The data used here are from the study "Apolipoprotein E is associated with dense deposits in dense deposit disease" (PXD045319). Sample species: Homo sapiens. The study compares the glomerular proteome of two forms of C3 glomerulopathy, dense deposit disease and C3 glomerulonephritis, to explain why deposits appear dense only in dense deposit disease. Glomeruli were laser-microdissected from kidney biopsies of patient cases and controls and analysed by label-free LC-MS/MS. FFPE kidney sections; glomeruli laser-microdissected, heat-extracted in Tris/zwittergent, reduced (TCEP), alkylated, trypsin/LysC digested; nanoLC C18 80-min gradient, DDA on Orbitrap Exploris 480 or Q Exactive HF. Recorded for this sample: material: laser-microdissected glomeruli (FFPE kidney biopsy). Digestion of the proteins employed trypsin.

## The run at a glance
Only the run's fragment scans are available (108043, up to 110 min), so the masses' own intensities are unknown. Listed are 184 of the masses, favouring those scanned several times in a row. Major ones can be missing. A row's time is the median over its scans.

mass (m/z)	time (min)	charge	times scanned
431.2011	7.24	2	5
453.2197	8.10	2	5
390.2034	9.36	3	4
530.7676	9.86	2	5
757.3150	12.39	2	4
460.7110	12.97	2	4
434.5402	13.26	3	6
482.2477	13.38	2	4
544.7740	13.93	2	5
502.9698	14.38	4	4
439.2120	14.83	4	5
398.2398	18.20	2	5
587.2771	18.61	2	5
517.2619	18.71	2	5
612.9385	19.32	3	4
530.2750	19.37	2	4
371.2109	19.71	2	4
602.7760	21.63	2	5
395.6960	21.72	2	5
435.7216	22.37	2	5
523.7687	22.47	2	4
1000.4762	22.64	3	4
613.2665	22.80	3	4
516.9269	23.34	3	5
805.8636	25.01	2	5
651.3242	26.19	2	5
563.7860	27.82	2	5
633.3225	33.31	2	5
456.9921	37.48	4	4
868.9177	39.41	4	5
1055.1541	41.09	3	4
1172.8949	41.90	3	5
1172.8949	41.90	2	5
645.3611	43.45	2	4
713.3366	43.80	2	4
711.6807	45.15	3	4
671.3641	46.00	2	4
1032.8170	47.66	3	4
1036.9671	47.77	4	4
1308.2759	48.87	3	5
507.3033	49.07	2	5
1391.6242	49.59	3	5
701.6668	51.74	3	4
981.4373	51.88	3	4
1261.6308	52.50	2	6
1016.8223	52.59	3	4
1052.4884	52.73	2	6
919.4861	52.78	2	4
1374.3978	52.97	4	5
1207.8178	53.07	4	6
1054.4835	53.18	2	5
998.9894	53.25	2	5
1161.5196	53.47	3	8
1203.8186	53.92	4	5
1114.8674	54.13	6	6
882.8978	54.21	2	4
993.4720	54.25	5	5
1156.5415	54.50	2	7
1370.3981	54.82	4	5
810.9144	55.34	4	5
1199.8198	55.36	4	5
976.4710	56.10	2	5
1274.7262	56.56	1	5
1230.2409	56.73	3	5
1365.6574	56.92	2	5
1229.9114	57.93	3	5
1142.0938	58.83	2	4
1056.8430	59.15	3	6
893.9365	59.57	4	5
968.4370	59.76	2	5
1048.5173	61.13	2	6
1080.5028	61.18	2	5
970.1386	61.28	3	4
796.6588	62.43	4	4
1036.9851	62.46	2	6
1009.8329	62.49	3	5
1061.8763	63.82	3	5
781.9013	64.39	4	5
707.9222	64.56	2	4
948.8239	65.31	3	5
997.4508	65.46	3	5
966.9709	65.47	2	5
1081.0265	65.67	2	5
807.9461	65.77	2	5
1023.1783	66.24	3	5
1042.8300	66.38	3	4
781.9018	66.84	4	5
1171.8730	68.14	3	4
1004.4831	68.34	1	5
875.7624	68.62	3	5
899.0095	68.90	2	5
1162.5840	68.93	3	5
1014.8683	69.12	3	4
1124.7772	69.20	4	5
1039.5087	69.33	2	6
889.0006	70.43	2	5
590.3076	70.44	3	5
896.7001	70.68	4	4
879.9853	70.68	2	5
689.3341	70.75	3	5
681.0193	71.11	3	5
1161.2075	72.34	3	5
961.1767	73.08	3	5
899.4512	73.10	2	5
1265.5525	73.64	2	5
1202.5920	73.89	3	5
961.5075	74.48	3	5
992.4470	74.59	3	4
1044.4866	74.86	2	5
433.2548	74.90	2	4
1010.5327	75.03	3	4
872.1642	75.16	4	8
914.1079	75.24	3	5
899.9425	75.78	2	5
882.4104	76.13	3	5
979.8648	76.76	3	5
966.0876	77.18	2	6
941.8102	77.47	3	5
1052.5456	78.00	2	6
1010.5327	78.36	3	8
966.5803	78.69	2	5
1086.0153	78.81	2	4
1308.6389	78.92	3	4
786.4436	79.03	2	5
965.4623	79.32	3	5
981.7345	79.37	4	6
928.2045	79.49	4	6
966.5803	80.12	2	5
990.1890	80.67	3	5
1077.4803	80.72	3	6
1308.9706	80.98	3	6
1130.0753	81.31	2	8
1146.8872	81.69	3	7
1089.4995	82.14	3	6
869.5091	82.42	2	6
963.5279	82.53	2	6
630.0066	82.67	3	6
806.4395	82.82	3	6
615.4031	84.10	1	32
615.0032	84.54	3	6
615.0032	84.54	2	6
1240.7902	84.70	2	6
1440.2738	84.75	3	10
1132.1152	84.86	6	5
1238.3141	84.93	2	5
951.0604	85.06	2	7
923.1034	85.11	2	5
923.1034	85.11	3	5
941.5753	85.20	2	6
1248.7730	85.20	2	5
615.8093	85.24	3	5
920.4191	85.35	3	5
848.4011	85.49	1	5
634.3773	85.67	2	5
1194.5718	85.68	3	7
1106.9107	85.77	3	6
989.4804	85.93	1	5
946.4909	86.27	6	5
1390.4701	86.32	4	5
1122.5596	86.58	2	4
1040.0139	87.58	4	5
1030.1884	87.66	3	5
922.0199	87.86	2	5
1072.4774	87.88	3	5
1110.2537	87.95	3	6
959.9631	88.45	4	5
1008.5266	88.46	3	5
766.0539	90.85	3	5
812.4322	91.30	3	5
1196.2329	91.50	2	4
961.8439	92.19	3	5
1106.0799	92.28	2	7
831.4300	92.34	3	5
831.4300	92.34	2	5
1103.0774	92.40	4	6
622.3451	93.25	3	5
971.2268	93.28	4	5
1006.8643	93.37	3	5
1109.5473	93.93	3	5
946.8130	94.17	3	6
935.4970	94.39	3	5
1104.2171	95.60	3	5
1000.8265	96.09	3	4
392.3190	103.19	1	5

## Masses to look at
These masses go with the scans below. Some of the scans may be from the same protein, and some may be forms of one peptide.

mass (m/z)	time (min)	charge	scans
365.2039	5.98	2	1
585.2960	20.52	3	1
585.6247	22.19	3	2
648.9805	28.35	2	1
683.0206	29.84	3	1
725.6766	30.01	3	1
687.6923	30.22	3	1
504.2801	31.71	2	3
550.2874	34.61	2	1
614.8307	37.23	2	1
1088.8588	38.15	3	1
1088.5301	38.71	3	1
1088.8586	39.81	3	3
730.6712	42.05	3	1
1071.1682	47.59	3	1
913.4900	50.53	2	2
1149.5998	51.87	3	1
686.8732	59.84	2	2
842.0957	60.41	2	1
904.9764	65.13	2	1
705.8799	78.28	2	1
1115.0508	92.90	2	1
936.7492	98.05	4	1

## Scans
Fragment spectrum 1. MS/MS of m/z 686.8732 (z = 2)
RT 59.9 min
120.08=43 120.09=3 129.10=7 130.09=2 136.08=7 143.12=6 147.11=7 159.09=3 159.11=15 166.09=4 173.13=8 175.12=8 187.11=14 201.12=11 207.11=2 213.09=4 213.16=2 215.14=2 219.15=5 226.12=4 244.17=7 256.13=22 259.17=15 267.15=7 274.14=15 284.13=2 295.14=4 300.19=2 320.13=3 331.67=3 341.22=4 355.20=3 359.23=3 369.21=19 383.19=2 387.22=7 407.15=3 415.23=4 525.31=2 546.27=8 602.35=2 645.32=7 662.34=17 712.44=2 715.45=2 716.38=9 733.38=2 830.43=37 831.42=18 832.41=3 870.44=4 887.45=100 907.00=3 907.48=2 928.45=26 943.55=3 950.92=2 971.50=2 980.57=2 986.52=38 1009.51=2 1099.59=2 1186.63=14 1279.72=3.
Ion assignments:
* 175.12 = y1+ +R
* 662.34 = y5+
* 733.38 = y6+ +A
* 830.43 = y7+ +P
* 887.45 = y8+ +G
* 986.52 = y9+ +V
* 1099.59 = y10+ +L
* 1186.63 = y11+ +S
* 187.11 = b2+ +SV
* 274.14 = b3+ +S
* 387.22 = b4+ +L
* 645.32 = y5-NH3+
* 256.13 = b3-H2O+
* 369.21 = b4-H2O+
* 525.31 = b6-H2O+
* 159.11 = a2+
* 359.23 = a4+
* 173.13 = int SL-CO
* 201.12 = int SL
* 213.16 = int LV
* 226.12 = int GPA
* 300.19 = int VSL
* 120.08 = F immonium
Leading candidate: SVSLVGPAPWGFR (prob. 99%)

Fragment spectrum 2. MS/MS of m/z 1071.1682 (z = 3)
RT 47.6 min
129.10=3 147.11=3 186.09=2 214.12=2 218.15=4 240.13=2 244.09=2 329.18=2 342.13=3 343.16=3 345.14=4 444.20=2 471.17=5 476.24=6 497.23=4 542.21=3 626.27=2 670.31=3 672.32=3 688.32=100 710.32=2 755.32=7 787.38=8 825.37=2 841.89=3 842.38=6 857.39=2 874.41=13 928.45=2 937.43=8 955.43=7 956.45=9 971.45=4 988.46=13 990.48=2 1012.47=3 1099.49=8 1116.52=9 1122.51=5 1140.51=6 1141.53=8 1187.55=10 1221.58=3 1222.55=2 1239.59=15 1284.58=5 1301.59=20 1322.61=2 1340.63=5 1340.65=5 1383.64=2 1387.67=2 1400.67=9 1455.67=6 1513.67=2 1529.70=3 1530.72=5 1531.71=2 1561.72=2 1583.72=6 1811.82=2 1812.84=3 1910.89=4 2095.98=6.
Ion assignments:
* 147.11 = y1+ +K
* 218.15 = y2+ +A
* 476.24 = y4+ +EE
* 688.32 = y6+ +PD
* 787.38 = y7+ +V
* 874.41 = y8+ +S
* 988.46 = y9+ +N
* 1116.52 = y10+ +Q
* 1187.55 = y11+ +A
* 1301.59 = y12+ +N
* 1400.67 = y13+ +V
* 1529.70 = y14+ +E
* 240.13 = b2+ +[-17.0265]-QK
* 497.23 = b4+ +QE
* 626.27 = b5+ +E
* 755.32 = b6+ +E
* 955.43 = b8+ +SL
* 1012.47 = b9+ +G
* 1140.51 = b10+ +Q
* 1239.59 = b11+ +V
* 1340.63 = b12+ +T
* 1455.67 = b13+ +D
* 1583.72 = b14+ +Q
* 841.89 = b15++ +V
* 1811.82 = b16+ +E
* 1910.89 = b17+ +V
* 2095.98 = b19+ +NA
* 129.10 = y1-H2O+
* 329.18 = y3-H2O+
* 670.31 = y6-H2O+
* 857.39 = y8-NH3+
* 971.45 = y9-NH3+
* 1099.49 = y10-NH3+
* 1284.58 = y12-NH3+
* 1383.64 = y13-NH3+
* 937.43 = b8-H2O+
* 1122.51 = b10-H2O+
* 1221.58 = b11-H2O+
* 1222.55 = b11-NH3+
* 1322.61 = b12-H2O+
* 186.09 = int GQ
* 214.12 = int VN
* 244.09 = int DQ
* 342.13 = int PDE
* 343.16 = int DQV
* 345.14 = int TDQ
* 444.20 = int QVTD
* 471.17 = int PDEE
Leading candidate: [-17.0265]-QKQEEESLGQVTDQVEVNAQNSVPDEEAK (prob. 99%)

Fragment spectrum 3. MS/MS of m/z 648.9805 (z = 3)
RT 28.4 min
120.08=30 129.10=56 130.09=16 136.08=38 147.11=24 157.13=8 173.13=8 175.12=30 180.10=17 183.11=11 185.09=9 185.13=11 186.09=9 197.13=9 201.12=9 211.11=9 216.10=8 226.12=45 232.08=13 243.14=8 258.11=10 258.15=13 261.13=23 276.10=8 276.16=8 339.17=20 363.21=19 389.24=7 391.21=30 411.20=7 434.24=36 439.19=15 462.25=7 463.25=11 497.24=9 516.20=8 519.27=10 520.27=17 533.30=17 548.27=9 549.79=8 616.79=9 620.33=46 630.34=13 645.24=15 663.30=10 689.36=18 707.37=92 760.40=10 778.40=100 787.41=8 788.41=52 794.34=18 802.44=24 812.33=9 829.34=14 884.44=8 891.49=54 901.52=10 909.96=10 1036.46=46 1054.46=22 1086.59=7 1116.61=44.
Ion assignments:
* 175.12 = y1+ +R
* 434.24 = y4+ +AST
* 533.30 = y5+ +V
* 620.33 = y6+ +S
* 707.37 = y7+ +S
* 778.40 = y8+ +A
* 891.49 = y9+ +L
* 1116.61 = y11+ +PQ
* 186.09 = b2+ +AN
* 516.20 = b5+ +N[+0.9840]SQ
* 645.24 = b6+ +E
* 829.34 = b8+ +PS
* 1054.46 = b10+ +PQ
* 258.15 = y5-H2O++
* 689.36 = y7-H2O+
* 760.40 = y8-H2O+
* 549.79 = y11-H2O++
* 157.13 = int LA-CO
* 185.09 = int PS
* 185.13 = int LA
* 216.10 = int SQ
* 226.12 = int PQ
* 258.11 = int QE
Leading candidate: ANN[+0.9840]SQEPSPQLASSVASTR (prob. 55%) / ANNSQ[+0.9840]EPSPQLASSVASTR (prob. 30%) / AN[+0.9840]NSQEPSPQLASSVASTR (prob. 10%)
Same sequence; the site is what is uncertain.

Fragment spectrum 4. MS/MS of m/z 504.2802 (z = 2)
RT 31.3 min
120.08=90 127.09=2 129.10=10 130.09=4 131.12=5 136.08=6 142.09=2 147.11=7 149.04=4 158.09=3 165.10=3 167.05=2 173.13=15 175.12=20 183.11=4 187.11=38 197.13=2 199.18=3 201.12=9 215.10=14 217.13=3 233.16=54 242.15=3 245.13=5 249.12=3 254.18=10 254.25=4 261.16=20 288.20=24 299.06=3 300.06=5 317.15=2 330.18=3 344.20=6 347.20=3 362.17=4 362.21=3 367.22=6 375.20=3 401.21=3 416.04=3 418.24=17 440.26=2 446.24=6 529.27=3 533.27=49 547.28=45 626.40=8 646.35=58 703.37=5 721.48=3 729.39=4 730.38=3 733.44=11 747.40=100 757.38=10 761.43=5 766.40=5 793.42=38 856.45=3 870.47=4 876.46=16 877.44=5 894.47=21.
Ion assignments:
* 175.12 = y1+ +R
* 347.20 = y3+ +TA
* 418.24 = y4+ +A
* 547.28 = y5+ +E
* 646.35 = y6+ +V
* 747.40 = y7+ +T
* 894.47 = y8+ +F
* 261.16 = b2+ +LF
* 362.21 = b3+ +T
* 158.09 = y1-NH3+
* 330.18 = y3-NH3+
* 401.21 = y4-NH3+
* 529.27 = y5-H2O+
* 729.39 = y7-H2O+
* 730.38 = y7-NH3+
* 876.46 = y8-H2O+
* 877.44 = y8-NH3+
* 344.20 = b3-H2O+
* 233.16 = a2+
* 173.13 = int TV-CO
* 183.11 = int TV-H2O
* 201.12 = int TV
* 249.12 = int FT
* 120.08 = F immonium
Leading candidate: LFTVEATAR (prob. 99%)

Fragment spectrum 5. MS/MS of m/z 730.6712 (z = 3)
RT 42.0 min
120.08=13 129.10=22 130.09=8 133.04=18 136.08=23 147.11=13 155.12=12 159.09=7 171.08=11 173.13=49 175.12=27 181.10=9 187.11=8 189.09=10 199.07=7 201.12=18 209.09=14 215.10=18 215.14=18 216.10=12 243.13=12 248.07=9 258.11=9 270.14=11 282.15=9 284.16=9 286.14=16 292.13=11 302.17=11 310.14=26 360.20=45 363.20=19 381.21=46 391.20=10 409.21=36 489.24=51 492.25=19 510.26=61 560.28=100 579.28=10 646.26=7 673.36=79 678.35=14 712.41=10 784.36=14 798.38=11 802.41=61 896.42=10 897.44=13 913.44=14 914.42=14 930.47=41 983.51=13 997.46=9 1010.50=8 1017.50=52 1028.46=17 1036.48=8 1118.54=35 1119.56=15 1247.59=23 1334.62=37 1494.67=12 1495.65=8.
Ion assignments:
* 175.12 = y1+ +R
* 360.20 = y3+ +GQ
* 489.24 = y4+ +E
* 560.28 = y5+ +A
* 673.36 = y6+ +L
* 802.41 = y7+ +E
* 930.47 = y8+ +Q
* 1017.50 = y9+ +S
* 1118.54 = y10+ +T
* 1247.59 = y11+ +E
* 1334.62 = y12+ +S
* 209.09 = b2+ +[-17.0265]-QP
* 310.14 = b3+ +T
* 409.21 = b4+ +V
* 510.26 = b5+ +T
* 913.44 = y8-NH3+
* 292.13 = b3-H2O+
* 391.20 = b4-H2O+
* 492.25 = b5-H2O+
* 579.28 = b6-H2O+
* 678.35 = b7-H2O+
* 181.10 = a2+
* 282.15 = a3+
* 381.21 = a4+
* 171.08 = int TS-H2O
* 173.13 = int TV-CO
* 187.11 = int SV
* 189.09 = int TS
* 201.12 = int TV
* 215.14 = int EL-CO
* 216.10 = int SQ
* 243.13 = int EL
* 248.07 = int C[+57.0215]S
* 258.11 = int QE
* 284.16 = int TVT-H2O
* 302.17 = int TVT
* 133.04 = C(cam) immonium
Leading candidate: [-17.0265]-QPTVTSVC[+57.0215]SETSQELAEGQR (prob. 99%)

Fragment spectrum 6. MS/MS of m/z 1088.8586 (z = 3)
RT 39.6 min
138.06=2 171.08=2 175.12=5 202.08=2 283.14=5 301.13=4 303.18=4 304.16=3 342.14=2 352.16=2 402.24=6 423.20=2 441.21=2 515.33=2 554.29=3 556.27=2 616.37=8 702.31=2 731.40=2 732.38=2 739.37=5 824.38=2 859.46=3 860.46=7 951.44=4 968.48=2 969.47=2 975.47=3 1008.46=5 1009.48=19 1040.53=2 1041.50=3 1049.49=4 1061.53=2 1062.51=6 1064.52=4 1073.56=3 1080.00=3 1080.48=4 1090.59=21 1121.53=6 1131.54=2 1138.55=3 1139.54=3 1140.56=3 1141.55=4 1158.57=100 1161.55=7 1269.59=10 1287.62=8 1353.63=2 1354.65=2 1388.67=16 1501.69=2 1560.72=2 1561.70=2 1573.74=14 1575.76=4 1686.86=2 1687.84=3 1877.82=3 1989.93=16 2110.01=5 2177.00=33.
Ion assignments:
* 175.12 = y1+ +R
* 303.18 = y2+ +Q
* 402.24 = y3+ +V
* 515.33 = y4+ +L
* 616.37 = y5+ +T
* 731.40 = y6+ +D
* 859.46 = y7+ +Q
* 1061.53 = y9+ +SD
* 1158.57 = y10+ +P
* 1287.62 = y11+ +Q[+0.9840]
* 1388.67 = y12+ +T
* 1573.74 = y14+ +GQ
* 1686.86 = y15+ +L
* 824.38 = b8+
* 1138.55 = b12+
* 1140.56 = y10-H2O+
* 1141.55 = y10-NH3+
* 1269.59 = y11-H2O+
* 2110.01 = y20-NH3+
* 556.27 = b6-H2O+
* 1049.49 = b11-H2O+
* 1121.53 = b12-NH3+
* 1560.72 = b17-H2O+
* 1561.70 = b17-NH3+
* 202.08 = int SN
* 283.14 = int PAN
* 441.21 = int PANSA
* 554.29 = int PANSAL
Leading candidate: ISNSATYSGSVAPANSALGQTQ[+0.9840]PSDQDTLVQR (prob. 90%)

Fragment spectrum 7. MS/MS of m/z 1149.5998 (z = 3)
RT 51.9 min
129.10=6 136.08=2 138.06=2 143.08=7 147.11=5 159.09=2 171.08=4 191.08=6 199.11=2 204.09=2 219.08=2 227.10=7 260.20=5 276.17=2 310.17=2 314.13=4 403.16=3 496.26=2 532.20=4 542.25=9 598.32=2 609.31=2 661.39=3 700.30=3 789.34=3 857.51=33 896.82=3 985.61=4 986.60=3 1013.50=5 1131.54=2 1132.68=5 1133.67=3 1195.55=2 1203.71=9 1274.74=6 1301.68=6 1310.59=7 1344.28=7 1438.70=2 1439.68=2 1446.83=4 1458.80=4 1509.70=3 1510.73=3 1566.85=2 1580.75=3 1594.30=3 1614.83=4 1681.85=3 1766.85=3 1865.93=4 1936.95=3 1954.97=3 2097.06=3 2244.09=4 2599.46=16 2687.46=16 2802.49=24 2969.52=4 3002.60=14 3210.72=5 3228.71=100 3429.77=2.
Ion assignments: none made
Leading candidate: not identified

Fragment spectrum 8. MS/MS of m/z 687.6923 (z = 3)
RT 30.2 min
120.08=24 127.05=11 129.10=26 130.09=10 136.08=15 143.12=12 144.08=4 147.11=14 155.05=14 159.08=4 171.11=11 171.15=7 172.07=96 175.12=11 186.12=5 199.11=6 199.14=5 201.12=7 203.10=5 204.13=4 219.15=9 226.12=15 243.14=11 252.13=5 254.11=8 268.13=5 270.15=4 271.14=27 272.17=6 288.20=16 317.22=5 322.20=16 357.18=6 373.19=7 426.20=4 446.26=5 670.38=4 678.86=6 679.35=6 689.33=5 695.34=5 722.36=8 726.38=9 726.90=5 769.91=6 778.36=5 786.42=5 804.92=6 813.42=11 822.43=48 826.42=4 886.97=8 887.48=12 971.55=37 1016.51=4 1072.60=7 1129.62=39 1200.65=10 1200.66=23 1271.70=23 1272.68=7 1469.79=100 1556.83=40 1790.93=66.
Ion assignments:
* 147.11 = y1+ +K
* 317.22 = y3+ +GL
* 971.55 = y9+
* 1072.60 = y10+ +T
* 1129.62 = y11+ +G
* 1200.66 = y12+ +A
* 1271.70 = y13+ +A
* 1469.79 = y15+ +PT
* 1556.83 = y16+ +S
* 822.43 = y17++ +S
* 1790.93 = y18+ +F
* 172.07 = b2+ +GN
* 271.14 = b3+ +V
* 689.33 = b7+
* 722.36 = b15++
* 129.10 = y1-H2O+
* 130.09 = y1-NH3+
* 769.91 = y16-H2O++
* 813.42 = y17-H2O++
* 886.97 = y18-H2O++
* 155.05 = b2-NH3+
* 254.11 = b3-NH3+
* 778.36 = b16-NH3++
* 144.08 = a2+
* 243.14 = a3+
* 143.12 = int GL-CO
* 159.08 = int GT
* 171.11 = int GL
* 199.11 = int PT
* 252.13 = int PTA-H2O
* 270.15 = int PTA
* 357.18 = int SPTA
* 120.08 = F immonium
Leading candidate: GNVFSSPTAAGTPNK[+14.0157]ETAGLK (prob. 65%) / GNVFSSPTAAGTPNKE[+14.0157]TAGLK (prob. 15%)
Same sequence; the site is what is uncertain.

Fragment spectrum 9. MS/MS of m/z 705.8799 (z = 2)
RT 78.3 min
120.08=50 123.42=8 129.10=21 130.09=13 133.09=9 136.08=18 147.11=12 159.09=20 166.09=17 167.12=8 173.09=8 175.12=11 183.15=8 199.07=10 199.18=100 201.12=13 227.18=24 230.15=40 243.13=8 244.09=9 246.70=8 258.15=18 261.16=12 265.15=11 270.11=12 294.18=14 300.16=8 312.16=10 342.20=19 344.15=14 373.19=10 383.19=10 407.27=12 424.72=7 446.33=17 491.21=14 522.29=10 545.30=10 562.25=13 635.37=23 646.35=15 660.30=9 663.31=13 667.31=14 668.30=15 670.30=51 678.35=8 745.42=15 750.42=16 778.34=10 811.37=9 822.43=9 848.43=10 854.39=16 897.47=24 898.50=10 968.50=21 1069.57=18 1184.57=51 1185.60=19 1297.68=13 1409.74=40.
Ion assignments: none made
Leading candidate: no confident match

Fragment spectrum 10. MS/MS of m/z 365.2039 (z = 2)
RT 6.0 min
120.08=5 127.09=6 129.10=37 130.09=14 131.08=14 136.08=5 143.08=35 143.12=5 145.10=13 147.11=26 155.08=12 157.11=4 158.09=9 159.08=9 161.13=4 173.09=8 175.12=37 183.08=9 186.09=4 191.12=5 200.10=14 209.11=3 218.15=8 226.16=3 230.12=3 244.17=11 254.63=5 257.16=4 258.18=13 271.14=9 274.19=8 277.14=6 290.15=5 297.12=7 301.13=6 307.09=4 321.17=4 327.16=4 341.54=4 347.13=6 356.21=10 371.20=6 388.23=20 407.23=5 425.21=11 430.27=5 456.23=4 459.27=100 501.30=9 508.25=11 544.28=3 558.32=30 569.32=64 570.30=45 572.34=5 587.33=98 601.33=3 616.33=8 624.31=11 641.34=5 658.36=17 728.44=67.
Ion assignments:
* 175.12 = y1+ +R
* 274.19 = y2+ +V
* 388.23 = y3+ +N
* 459.27 = y4+ +A
* 587.33 = y5+ +Q
* 658.36 = y6+ +A
* 143.08 = b2+ +AA
* 271.14 = b3+ +Q
* 157.11 = y1-H2O+
* 158.09 = y1-NH3+
* 257.16 = y2-NH3+
* 371.20 = y3-NH3+
* 570.30 = y5-NH3+
* 641.34 = y6-NH3+
* 321.17 = y6-NH3++
* 186.09 = int AN
* 200.10 = int AQ
Leading candidate: AAQANVR (prob. 99%)

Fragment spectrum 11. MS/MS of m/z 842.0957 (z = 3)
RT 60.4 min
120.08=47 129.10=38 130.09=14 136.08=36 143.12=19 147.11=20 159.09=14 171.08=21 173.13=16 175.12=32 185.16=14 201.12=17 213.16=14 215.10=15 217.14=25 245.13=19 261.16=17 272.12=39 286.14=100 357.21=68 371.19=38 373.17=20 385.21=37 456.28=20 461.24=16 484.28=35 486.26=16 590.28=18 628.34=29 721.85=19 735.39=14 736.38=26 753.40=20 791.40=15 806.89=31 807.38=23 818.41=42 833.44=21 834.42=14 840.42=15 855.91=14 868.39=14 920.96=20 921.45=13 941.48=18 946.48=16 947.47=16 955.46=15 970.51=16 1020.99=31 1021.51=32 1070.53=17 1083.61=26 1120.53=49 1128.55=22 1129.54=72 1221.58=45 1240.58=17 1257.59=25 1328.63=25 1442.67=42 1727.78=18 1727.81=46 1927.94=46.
Ion assignments:
* 147.11 = y1+ +K
* 261.16 = y2+ +N
* 461.24 = y4+ +AQ[+0.9840]
* 590.28 = y5+ +E
* 840.42 = y7+ +HL
* 941.48 = y8+ +T
* 1129.54 = y10+ +GM
* 1257.59 = y11+ +Q
* 1328.63 = y12+ +A
* 1442.67 = y13+ +N
* 721.85 = y13++
* 806.89 = y15++ +GI
* 1727.81 = y16+ +D
* 920.96 = y17++ +I
* 1927.94 = y18+ +S
* 1020.99 = y19++ +L
* 1070.53 = y20++ +V
* 286.14 = b3+ +IGD
* 385.21 = b4+ +V
* 484.28 = b5+ +V
* 129.10 = y1-H2O+
* 130.09 = y1-NH3+
* 373.17 = y3-NH3+
* 1240.58 = y11-NH3+
* 955.46 = y18-H2O++
* 143.12 = a2+
* 357.21 = a4+
* 456.28 = a5+
* 173.13 = int LS-CO
* 185.16 = int VL-CO
* 201.12 = int LS
* 213.16 = int VL
* 215.10 = int DV
* 272.12 = int GDV
* 371.19 = int GDVV
Leading candidate: IGDVVLSIDGINAQGMTHLEAQ[+0.9840]NK (prob. 80%) / IGDVVLSIDGINAQGMTHLEAQN[+0.9840]K (prob. 20%)
Same sequence; the site is what is uncertain.

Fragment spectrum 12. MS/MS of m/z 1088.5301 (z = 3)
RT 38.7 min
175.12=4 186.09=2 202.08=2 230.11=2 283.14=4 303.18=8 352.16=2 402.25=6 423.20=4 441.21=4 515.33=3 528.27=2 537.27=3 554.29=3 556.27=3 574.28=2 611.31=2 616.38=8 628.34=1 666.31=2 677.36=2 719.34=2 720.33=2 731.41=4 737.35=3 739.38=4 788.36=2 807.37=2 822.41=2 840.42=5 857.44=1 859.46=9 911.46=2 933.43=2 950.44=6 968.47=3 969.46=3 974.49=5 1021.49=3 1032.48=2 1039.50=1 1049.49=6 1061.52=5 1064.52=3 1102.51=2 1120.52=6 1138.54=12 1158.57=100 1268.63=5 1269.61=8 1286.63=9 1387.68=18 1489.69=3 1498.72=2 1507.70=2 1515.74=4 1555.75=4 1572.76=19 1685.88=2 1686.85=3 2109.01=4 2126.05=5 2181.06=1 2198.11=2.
Relative to scan 6, the neutral mass is about 0.99 Da lighter. Recurring here: scan 6's y2+, y3+, y4+, y5+, y6+, y7+, y9+ and y10+. Moved by the same mass: scan 6's y11+ to 1286.63, y12+ to 1387.68, y14+ to 1572.76.
Ion assignments:
* 175.12 = y1+ +R
* 303.18 = y2+ +Q
* 402.25 = y3+ +V
* 515.33 = y4+ +L
* 616.38 = y5+ +T
* 731.41 = y6+ +D
* 859.46 = y7+ +Q
* 974.49 = y8+ +D
* 1061.52 = y9+ +S
* 1158.57 = y10+ +P
* 1286.63 = y11+ +Q
* 1387.68 = y12+ +T
* 1515.74 = y13+ +Q
* 1572.76 = y14+ +G
* 2126.05 = y20+
* 574.28 = b6+
* 737.35 = b7+ +Y
* 1138.54 = b12+
* 1507.70 = b16+
* 1268.63 = y11-H2O+
* 1269.61 = y11-NH3+
* 1498.72 = y13-NH3+
* 1555.75 = y14-NH3+
* 2109.01 = y20-NH3+
* 556.27 = b6-H2O+
* 719.34 = b7-H2O+
* 720.33 = b7-NH3+
* 1049.49 = b11-H2O+
* 1120.52 = b12-H2O+
* 1489.69 = b16-H2O+
* 186.09 = int AN
* 202.08 = int SN
* 230.11 = int QT
* 283.14 = int PAN
* 441.21 = int PANSA
* 554.29 = int PANSAL
Leading candidate: ISNSATYSGSVAPANSALGQTQPSDQDTLVQR (prob. 99%)

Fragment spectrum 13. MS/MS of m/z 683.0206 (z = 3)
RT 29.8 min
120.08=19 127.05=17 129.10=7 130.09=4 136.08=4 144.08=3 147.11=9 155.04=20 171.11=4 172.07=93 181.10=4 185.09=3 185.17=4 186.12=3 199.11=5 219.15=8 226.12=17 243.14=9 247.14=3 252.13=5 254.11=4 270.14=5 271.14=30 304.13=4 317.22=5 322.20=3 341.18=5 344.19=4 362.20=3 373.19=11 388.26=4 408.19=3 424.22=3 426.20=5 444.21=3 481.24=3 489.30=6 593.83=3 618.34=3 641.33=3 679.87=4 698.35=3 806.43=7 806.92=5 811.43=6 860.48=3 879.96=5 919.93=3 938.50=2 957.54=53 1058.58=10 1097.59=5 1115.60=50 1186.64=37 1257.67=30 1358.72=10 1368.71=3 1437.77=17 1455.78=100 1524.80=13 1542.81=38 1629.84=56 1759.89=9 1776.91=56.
Ion assignments:
* 147.11 = y1+ +K
* 317.22 = y3+ +GL
* 388.26 = y4+ +A
* 489.30 = y5+ +T
* 618.34 = y6+ +E
* 860.48 = y8+ +NK
* 957.54 = y9+ +P
* 1058.58 = y10+ +T
* 1115.60 = y11+ +G
* 1186.64 = y12+ +A
* 593.83 = y12++
* 1257.67 = y13+ +A
* 1358.72 = y14+ +T
* 679.87 = y14++
* 1455.78 = y15+ +P
* 1542.81 = y16+ +S
* 1629.84 = y17+ +S
* 1776.91 = y18+ +F
* 172.07 = b2+ +GN
* 271.14 = b3+ +V
* 129.10 = y1-H2O+
* 130.09 = y1-NH3+
* 1097.59 = y11-H2O+
* 1437.77 = y15-H2O+
* 1524.80 = y16-H2O+
* 806.43 = y17-H2O++
* 806.92 = y17-NH3++
* 1759.89 = y18-NH3+
* 879.96 = y18-H2O++
* 155.04 = b2-NH3+
* 254.11 = b3-NH3+
* 144.08 = a2+
* 243.14 = a3+
* 171.11 = int GL
* 181.10 = int PT-H2O
* 185.09 = int SP
* 199.11 = int PT
* 219.15 = int VF-CO
* 247.14 = int VF
* 252.13 = int PTA-H2O
* 270.14 = int PTA
* 341.18 = int PTAA
* 120.08 = F immonium
Leading candidate: GNVFSSPTAAGTPNKETAGLK (prob. 99%)

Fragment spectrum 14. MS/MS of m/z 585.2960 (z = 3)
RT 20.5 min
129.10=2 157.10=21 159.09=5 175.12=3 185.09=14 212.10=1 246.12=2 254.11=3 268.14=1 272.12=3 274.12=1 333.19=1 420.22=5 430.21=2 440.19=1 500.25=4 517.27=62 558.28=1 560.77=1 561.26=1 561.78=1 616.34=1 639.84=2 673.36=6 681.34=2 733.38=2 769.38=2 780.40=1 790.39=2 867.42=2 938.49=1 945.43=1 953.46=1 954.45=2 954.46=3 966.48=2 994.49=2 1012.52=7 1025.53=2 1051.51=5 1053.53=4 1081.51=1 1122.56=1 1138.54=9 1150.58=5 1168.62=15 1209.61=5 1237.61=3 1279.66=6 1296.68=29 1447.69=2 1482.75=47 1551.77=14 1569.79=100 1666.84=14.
Ion assignments:
* 175.12 = y1+ +R
* 333.19 = y3+ +TG
* 420.22 = y4+ +S
* 517.27 = y5+ +P
* 616.34 = y6+ +V
* 673.36 = y7+ +G
* 1012.52 = y10+ +PNQ
* 1168.62 = y11+ +R
* 1296.68 = y12+ +Q
* 1482.75 = y13+ +W
* 1569.79 = y14+ +S
* 1666.84 = y15+ +P
* 185.09 = b2+ +SP
* 272.12 = b3+ +S
* 953.46 = b8+
* 1081.51 = b9+ +Q
* 1138.54 = b10+ +G
* 1237.61 = b11+ +V
* 500.25 = y5-NH3+
* 1279.66 = y12-NH3+
* 1551.77 = y14-H2O+
* 254.11 = b3-H2O+
* 440.19 = b4-H2O+
* 560.77 = b10-H2O++
* 561.26 = b10-NH3++
* 157.10 = a2+
* 1053.53 = a9+
* 1209.61 = a11+
* 212.10 = int PN
* 246.12 = int SW-CO
* 274.12 = int SW
* 558.28 = int SWQR
* 159.09 = W immonium
Leading candidate: SPSWQRPNQGVPSTGR (prob. 99%)

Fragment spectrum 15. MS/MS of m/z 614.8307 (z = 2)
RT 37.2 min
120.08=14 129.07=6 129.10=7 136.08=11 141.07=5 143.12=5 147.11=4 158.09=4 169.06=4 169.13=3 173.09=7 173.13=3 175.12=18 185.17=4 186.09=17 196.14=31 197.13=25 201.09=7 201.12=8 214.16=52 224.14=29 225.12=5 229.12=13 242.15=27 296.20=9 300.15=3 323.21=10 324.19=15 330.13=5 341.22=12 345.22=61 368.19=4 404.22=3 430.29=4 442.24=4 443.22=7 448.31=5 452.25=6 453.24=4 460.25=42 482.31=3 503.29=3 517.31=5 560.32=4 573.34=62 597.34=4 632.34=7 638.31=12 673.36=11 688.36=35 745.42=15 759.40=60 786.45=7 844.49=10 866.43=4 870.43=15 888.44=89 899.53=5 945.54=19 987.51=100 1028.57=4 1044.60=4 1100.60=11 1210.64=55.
Ion assignments:
* 175.12 = y1+ +R
* 673.36 = y5+
* 786.45 = y6+ +I
* 899.53 = y7+ +L
* 1028.57 = y8+ +E
* 201.09 = b2+ +AE
* 330.13 = b3+ +E
* 158.09 = y1-NH3+
* 173.09 = a2+
Leading candidate: AEELIQEIQR (prob. 90%)

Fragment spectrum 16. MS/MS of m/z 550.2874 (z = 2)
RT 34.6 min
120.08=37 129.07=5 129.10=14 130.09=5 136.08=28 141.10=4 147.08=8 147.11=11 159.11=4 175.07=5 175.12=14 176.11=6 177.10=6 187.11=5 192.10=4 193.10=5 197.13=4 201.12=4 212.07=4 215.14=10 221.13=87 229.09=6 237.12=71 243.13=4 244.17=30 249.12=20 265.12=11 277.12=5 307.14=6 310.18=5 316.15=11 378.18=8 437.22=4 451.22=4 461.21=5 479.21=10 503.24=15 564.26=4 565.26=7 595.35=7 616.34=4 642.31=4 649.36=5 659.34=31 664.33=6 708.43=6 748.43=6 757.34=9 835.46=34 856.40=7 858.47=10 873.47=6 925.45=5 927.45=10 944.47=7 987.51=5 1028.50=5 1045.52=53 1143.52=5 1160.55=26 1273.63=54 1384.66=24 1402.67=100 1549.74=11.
Ion assignments:
* 147.11 = y1+ +K
* 244.17 = y2+ +P
* 649.36 = y5+ +EYL
* 748.43 = y6+ +V
* 835.46 = y7+ +S
* 265.12 = b2+ +TY
* 451.22 = b4+ +SV
* 856.40 = b7+ +EYL
* 129.10 = y1-H2O+
* 130.09 = y1-NH3+
* 237.12 = a2+
* 316.15 = int SVE
* 136.08 = Y immonium
Leading candidate: TYSVEYLPK (prob. 99%)

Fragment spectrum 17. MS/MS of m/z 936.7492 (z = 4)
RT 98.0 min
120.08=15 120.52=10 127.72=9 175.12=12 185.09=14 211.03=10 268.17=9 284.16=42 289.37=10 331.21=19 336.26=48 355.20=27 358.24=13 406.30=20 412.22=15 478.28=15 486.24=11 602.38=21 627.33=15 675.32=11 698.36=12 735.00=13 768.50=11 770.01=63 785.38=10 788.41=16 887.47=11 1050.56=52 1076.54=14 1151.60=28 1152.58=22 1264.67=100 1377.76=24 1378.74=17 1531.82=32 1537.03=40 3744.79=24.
Ion assignments:
* 175.12 = y1+ +R
* 675.32 = y5+
* 788.41 = y6+ +L
* 887.47 = y7+ +V
* 1050.56 = y8+ +Y
* 1151.60 = y9+ +T
* 1264.67 = y10+ +L
* 1377.76 = y11+ +L
* 1531.82 = y13+ +PG
* 185.09 = b2+ +[+42.0106]-AA
* 284.16 = b3+ +V
* 355.20 = b4+ +A
* 412.22 = b5+ +G
* 268.17 = int PGL
* 120.08 = F immonium
Leading candidate: [+42.0106]-AAVAGSGAAAAPSSLLLVVGSEFGSPGLLTYVLEELER (prob. 90%)

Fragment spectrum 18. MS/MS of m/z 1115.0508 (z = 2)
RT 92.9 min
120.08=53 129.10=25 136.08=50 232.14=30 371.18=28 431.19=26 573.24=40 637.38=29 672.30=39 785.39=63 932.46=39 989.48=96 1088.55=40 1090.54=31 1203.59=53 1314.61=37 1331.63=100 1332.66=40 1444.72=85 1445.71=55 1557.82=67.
Ion assignments:
* 232.14 = y2+ +GR
* 932.46 = y9+
* 989.48 = y10+ +G
* 1088.55 = y11+ +V
* 1203.59 = y12+ +D
* 1331.63 = y13+ +Q
* 1444.72 = y14+ +L
* 1557.82 = y15+ +L
* 573.24 = b5+
* 672.30 = b6+ +V
* 785.39 = b7+ +L
* 1314.61 = y13-NH3+
Leading candidate: SDPLC[+57.0215]VLLQDVGGGSWAELGR (prob. 90%)

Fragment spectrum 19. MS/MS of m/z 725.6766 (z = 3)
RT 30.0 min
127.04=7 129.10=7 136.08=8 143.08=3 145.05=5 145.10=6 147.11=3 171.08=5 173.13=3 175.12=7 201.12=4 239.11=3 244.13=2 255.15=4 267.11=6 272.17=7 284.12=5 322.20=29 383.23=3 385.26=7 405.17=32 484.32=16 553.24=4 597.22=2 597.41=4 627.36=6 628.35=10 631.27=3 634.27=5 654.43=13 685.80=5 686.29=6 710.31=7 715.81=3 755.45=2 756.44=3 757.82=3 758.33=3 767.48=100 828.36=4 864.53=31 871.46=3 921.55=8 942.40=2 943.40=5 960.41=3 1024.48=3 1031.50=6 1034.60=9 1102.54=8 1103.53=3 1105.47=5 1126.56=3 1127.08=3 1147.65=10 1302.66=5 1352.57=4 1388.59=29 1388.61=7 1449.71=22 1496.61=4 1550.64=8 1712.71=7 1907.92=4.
Ion assignments:
* 175.12 = y1+ +R
* 628.35 = y5+
* 756.44 = y6+ +K
* 871.46 = y7+ +D
* 1031.50 = y8+ +C[+57.0215]
* 1102.54 = y9+ +A
* 1302.66 = y11+ +SI
* 267.11 = b2+ +HE
* 597.22 = b5+ +SEN
* 710.31 = b6+ +L
* 960.41 = b8+ +YS
* 942.40 = b8-H2O+
* 943.40 = b8-NH3+
* 239.11 = a2+
* 136.08 = Y immonium
Leading candidate: HESENLYSIAC[+57.0215]DKPQ[+0.9840]QVR (prob. 45%) / HESENLYSIAC[+57.0215]DKPQQ[+0.9840]VR (prob. 40%)
Same sequence; the site is what is uncertain.

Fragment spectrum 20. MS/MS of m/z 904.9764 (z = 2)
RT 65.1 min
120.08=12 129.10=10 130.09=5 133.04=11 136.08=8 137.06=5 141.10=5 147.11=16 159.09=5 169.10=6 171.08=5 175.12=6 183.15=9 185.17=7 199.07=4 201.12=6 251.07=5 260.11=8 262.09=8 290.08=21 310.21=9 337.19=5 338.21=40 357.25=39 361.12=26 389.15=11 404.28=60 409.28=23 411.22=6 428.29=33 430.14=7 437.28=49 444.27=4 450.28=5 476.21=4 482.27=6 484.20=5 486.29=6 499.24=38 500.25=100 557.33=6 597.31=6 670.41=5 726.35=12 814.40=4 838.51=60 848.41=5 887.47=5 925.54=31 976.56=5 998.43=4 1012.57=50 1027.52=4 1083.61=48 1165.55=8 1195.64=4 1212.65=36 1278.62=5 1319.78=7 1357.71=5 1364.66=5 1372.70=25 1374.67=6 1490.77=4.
Ion assignments:
* 147.11 = y1+ +K
* 357.25 = y3+ +PI
* 428.29 = y4+ +A
* 557.33 = y5+ +E
* 670.41 = y6+ +L
* 838.51 = y8+ +PA
* 925.54 = y9+ +S
* 1012.57 = y10+ +S
* 1083.61 = y11+ +A
* 1212.65 = y12+ +E
* 1372.70 = y13+ +C[+57.0215]
* 338.21 = b3+ +[-17.0265]-QLL
* 437.28 = b4+ +V
* 597.31 = b5+ +C[+57.0215]
* 726.35 = b6+ +E
* 129.10 = y1-H2O+
* 130.09 = y1-NH3+
* 1364.66 = b13-NH3+
* 310.21 = a3+
* 409.28 = a4+
* 141.10 = int PA-CO
* 169.10 = int PA
* 260.11 = int VC[+57.0215]
* 262.09 = int C[+57.0215]E-CO
* 290.08 = int C[+57.0215]E
* 361.12 = int C[+57.0215]EA
* 389.15 = int VC[+57.0215]E
* 411.22 = int PALE
* 482.27 = int PALEA
* 133.04 = C(cam) immonium
Leading candidate: [-17.0265]-QLLVC[+57.0215]EASSPALEAPIK (prob. 99%)

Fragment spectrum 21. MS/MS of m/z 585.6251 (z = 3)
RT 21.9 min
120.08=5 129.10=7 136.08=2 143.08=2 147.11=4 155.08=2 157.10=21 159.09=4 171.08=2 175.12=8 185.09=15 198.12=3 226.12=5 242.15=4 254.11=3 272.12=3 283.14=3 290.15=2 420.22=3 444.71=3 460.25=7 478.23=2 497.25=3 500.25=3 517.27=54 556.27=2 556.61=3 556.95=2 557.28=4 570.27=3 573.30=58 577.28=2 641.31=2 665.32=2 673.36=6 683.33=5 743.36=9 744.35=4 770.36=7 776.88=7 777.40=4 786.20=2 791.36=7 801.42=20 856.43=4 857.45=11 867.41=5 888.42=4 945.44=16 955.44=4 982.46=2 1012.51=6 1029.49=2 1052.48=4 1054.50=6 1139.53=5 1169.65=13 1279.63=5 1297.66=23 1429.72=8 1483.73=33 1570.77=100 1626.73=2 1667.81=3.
Against scan 14, this peptide measures about 0.99 Da heavier. Recurring here: scan 14's b2+, b3+, y1+, y4+, y5+, y7+ and y10+. Moved by the same mass: that scan's b10+ to 1139.53, y12+ to 1297.66, y13+ to 1483.73, y14+ to 1570.77, y15+ to 1667.81.
Ion assignments:
* 175.12 = y1+ +R
* 420.22 = y4+ +STG
* 517.27 = y5+ +P
* 673.36 = y7+ +GV
* 801.42 = y8+ +Q
* 1012.51 = y10+ +PN
* 1297.66 = y12+ +Q[+0.9840]R
* 1483.73 = y13+ +W
* 1570.77 = y14+ +S
* 1667.81 = y15+ +P
* 556.61 = y15+++
* 185.09 = b2+ +SP
* 272.12 = b3+ +S
* 1139.53 = b10+
* 570.27 = b10++
* 500.25 = y5-NH3+
* 1279.63 = y12-H2O+
* 776.88 = y14-H2O++
* 254.11 = b3-H2O+
* 157.10 = a2+
* 497.25 = int Q[+0.9840]RPN
* 159.09 = W immonium
Leading candidate: SPSWQ[+0.9840]RPNQGVPSTGR (prob. 65%) / SPSWQRPN[+0.9840]QGVPSTGR (prob. 30%)
Same sequence; the site is what is uncertain.

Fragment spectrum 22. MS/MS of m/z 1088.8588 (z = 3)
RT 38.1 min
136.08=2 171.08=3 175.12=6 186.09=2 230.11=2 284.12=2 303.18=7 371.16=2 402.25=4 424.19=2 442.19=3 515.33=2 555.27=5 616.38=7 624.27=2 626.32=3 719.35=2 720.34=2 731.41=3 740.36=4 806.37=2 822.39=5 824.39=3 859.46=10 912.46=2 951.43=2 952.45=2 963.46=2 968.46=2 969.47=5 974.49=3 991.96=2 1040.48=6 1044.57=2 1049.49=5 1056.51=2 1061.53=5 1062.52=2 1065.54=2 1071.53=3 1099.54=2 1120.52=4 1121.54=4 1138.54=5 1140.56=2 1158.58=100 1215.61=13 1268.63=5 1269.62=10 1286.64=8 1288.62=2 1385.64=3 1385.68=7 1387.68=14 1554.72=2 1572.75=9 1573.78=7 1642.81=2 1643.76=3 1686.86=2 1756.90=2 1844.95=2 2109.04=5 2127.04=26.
Same precursor as scan 6. A modification may sit on another residue here, which would move the fragments between the two sites. The peaks in common include scan 6's y2+, y3+, y4+, y5+, y6+, y7+, y9+ and y10+.
Ion assignments:
* 175.12 = y1+ +R
* 303.18 = y2+ +Q
* 402.25 = y3+ +V
* 515.33 = y4+ +L
* 616.38 = y5+ +T
* 731.41 = y6+ +D
* 859.46 = y7+ +Q
* 974.49 = y8+ +D
* 1061.53 = y9+ +S
* 1158.58 = y10+ +P
* 1286.64 = y11+ +Q
* 1387.68 = y12+ +T
* 1572.75 = y14+ +GQ
* 1756.90 = y16+ +AL
* 2127.04 = y20+
* 1099.54 = y21++ +A
* 824.39 = b8+
* 1138.54 = b12+
* 1140.56 = y10-H2O+
* 1268.63 = y11-H2O+
* 1269.62 = y11-NH3+
* 2109.04 = y20-H2O+
* 719.35 = b7-H2O+
* 806.37 = b8-H2O+
* 1049.49 = b11-H2O+
* 1120.52 = b12-H2O+
* 1288.62 = b14-H2O+
* 186.09 = int GQ
* 230.11 = int QT
* 284.12 = int PAN[+0.9840]
* 371.16 = int PAN[+0.9840]S
* 442.19 = int PAN[+0.9840]SA
* 136.08 = Y immonium
Leading candidate: ISNSATYSGSVAPAN[+0.9840]SALGQTQPSDQDTLVQR (prob. 90%)

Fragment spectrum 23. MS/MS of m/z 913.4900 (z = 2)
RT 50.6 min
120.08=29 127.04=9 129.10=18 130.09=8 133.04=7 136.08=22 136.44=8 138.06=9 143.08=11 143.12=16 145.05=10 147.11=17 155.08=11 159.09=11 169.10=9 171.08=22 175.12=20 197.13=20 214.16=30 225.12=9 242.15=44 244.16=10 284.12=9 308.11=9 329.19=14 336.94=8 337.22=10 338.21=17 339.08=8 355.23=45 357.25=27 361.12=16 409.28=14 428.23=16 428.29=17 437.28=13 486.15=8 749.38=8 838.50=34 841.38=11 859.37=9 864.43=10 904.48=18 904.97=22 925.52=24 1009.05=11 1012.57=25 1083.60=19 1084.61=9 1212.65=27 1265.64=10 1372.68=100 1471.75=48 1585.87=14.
Relative to scan 20, the neutral mass is about 17.03 Da heavier. Recurring here: scan 20's y1+, y3+, y4+, y8+, y10+, y11+, y12+ and y13+. Shifted by that mass: scan 20's b3+ to 355.23.
Ion assignments:
* 147.11 = y1+ +K
* 357.25 = y3+ +PI
* 428.29 = y4+ +A
* 838.50 = y8+
* 1012.57 = y10+ +SS
* 1083.60 = y11+ +A
* 1212.65 = y12+ +E
* 1372.68 = y13+ +C[+57.0215]
* 1471.75 = y14+ +V
* 242.15 = b2+ +QL
* 355.23 = b3+ +L
* 129.10 = y1-H2O+
* 130.09 = y1-NH3+
* 225.12 = b2-NH3+
* 337.22 = b3-H2O+
* 338.21 = b3-NH3+
* 437.28 = b4-NH3+
* 214.16 = a2+
* 904.48 = precursor-H2O++
* 904.97 = precursor-NH3++
* 169.10 = int PA
* 361.12 = int C[+57.0215]EA
* 133.04 = C(cam) immonium
Leading candidate: QLLVC[+57.0215]EASSPALEAPIK (prob. 99%)

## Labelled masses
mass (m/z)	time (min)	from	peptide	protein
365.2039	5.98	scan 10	AAQANVR	PDLIM5
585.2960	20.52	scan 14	SPSWQRPNQGVPSTGR	PDLIM5
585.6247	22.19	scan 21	SPSWQ[+0.9840]RPNQGVPSTGR (site uncertain)	PDLIM5
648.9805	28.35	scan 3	ANN[+0.9840]SQEPSPQLASSVASTR (site uncertain)	PDLIM5
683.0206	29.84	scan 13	GNVFSSPTAAGTPNKETAGLK	CALD1
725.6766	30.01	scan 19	HESENLYSIAC[+57.0215]DKPQ[+0.9840]QVR (site uncertain)	COL6A2
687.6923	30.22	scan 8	GNVFSSPTAAGTPNK[+14.0157]ETAGLK (site uncertain)	CALD1
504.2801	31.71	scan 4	LFTVEATAR	NPHS1
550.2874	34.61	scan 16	TYSVEYLPK	FLNB
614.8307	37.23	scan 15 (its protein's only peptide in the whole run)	AEELIQEIQR	RABEP2 (rests on one peptide)
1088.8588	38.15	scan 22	ISNSATYSGSVAPAN[+0.9840]SALGQTQPSDQDTLVQR	PDLIM5
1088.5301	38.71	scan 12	ISNSATYSGSVAPANSALGQTQPSDQDTLVQR	PDLIM5
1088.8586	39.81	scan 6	ISNSATYSGSVAPANSALGQTQ[+0.9840]PSDQDTLVQR	PDLIM5
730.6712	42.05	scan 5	[-17.0265]-QPTVTSVC[+57.0215]SETSQELAEGQR	PDLIM5
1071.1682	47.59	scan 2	[-17.0265]-QKQEEESLGQVTDQVEVNAQNSVPDEEAK	CALD1
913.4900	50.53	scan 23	QLLVC[+57.0215]EASSPALEAPIK	NPHS1
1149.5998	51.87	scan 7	unassigned	-
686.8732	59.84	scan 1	SVSLVGPAPWGFR	PDLIM5
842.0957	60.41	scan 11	IGDVVLSIDGINAQGMTHLEAQ[+0.9840]NK (site uncertain)	PDLIM5
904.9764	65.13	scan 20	[-17.0265]-QLLVC[+57.0215]EASSPALEAPIK	NPHS1
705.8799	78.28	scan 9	unassigned	-
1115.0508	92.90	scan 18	SDPLC[+57.0215]VLLQDVGGGSWAELGR	CPNE1
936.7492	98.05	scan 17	[+42.0106]-AAVAGSGAAAAPSSLLLVVGSEFGSPGLLTYVLEELER	MAP1S

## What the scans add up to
- Scans 1, 3, 5, 6, 10, 11, 12, 14, 21 and 22: 7 peptides of PDZ and LIM domain protein 5 (PDLIM5, Q96HC4). These scans cover residues 5-17, 39-69, 206-225, 306-324 and 360-407 of its 596 residues.
- Scans 2, 8 and 13: 2 peptides of Caldesmon (CALD1, Q05682). These scans cover residues 52-80 and 719-739 of its 793 residues.
- Scans 4, 20 and 23: 2 peptides of Nephrin (NPHS1, O60500). These scans cover residues 195-203 and 213-229 of its 1241 residues.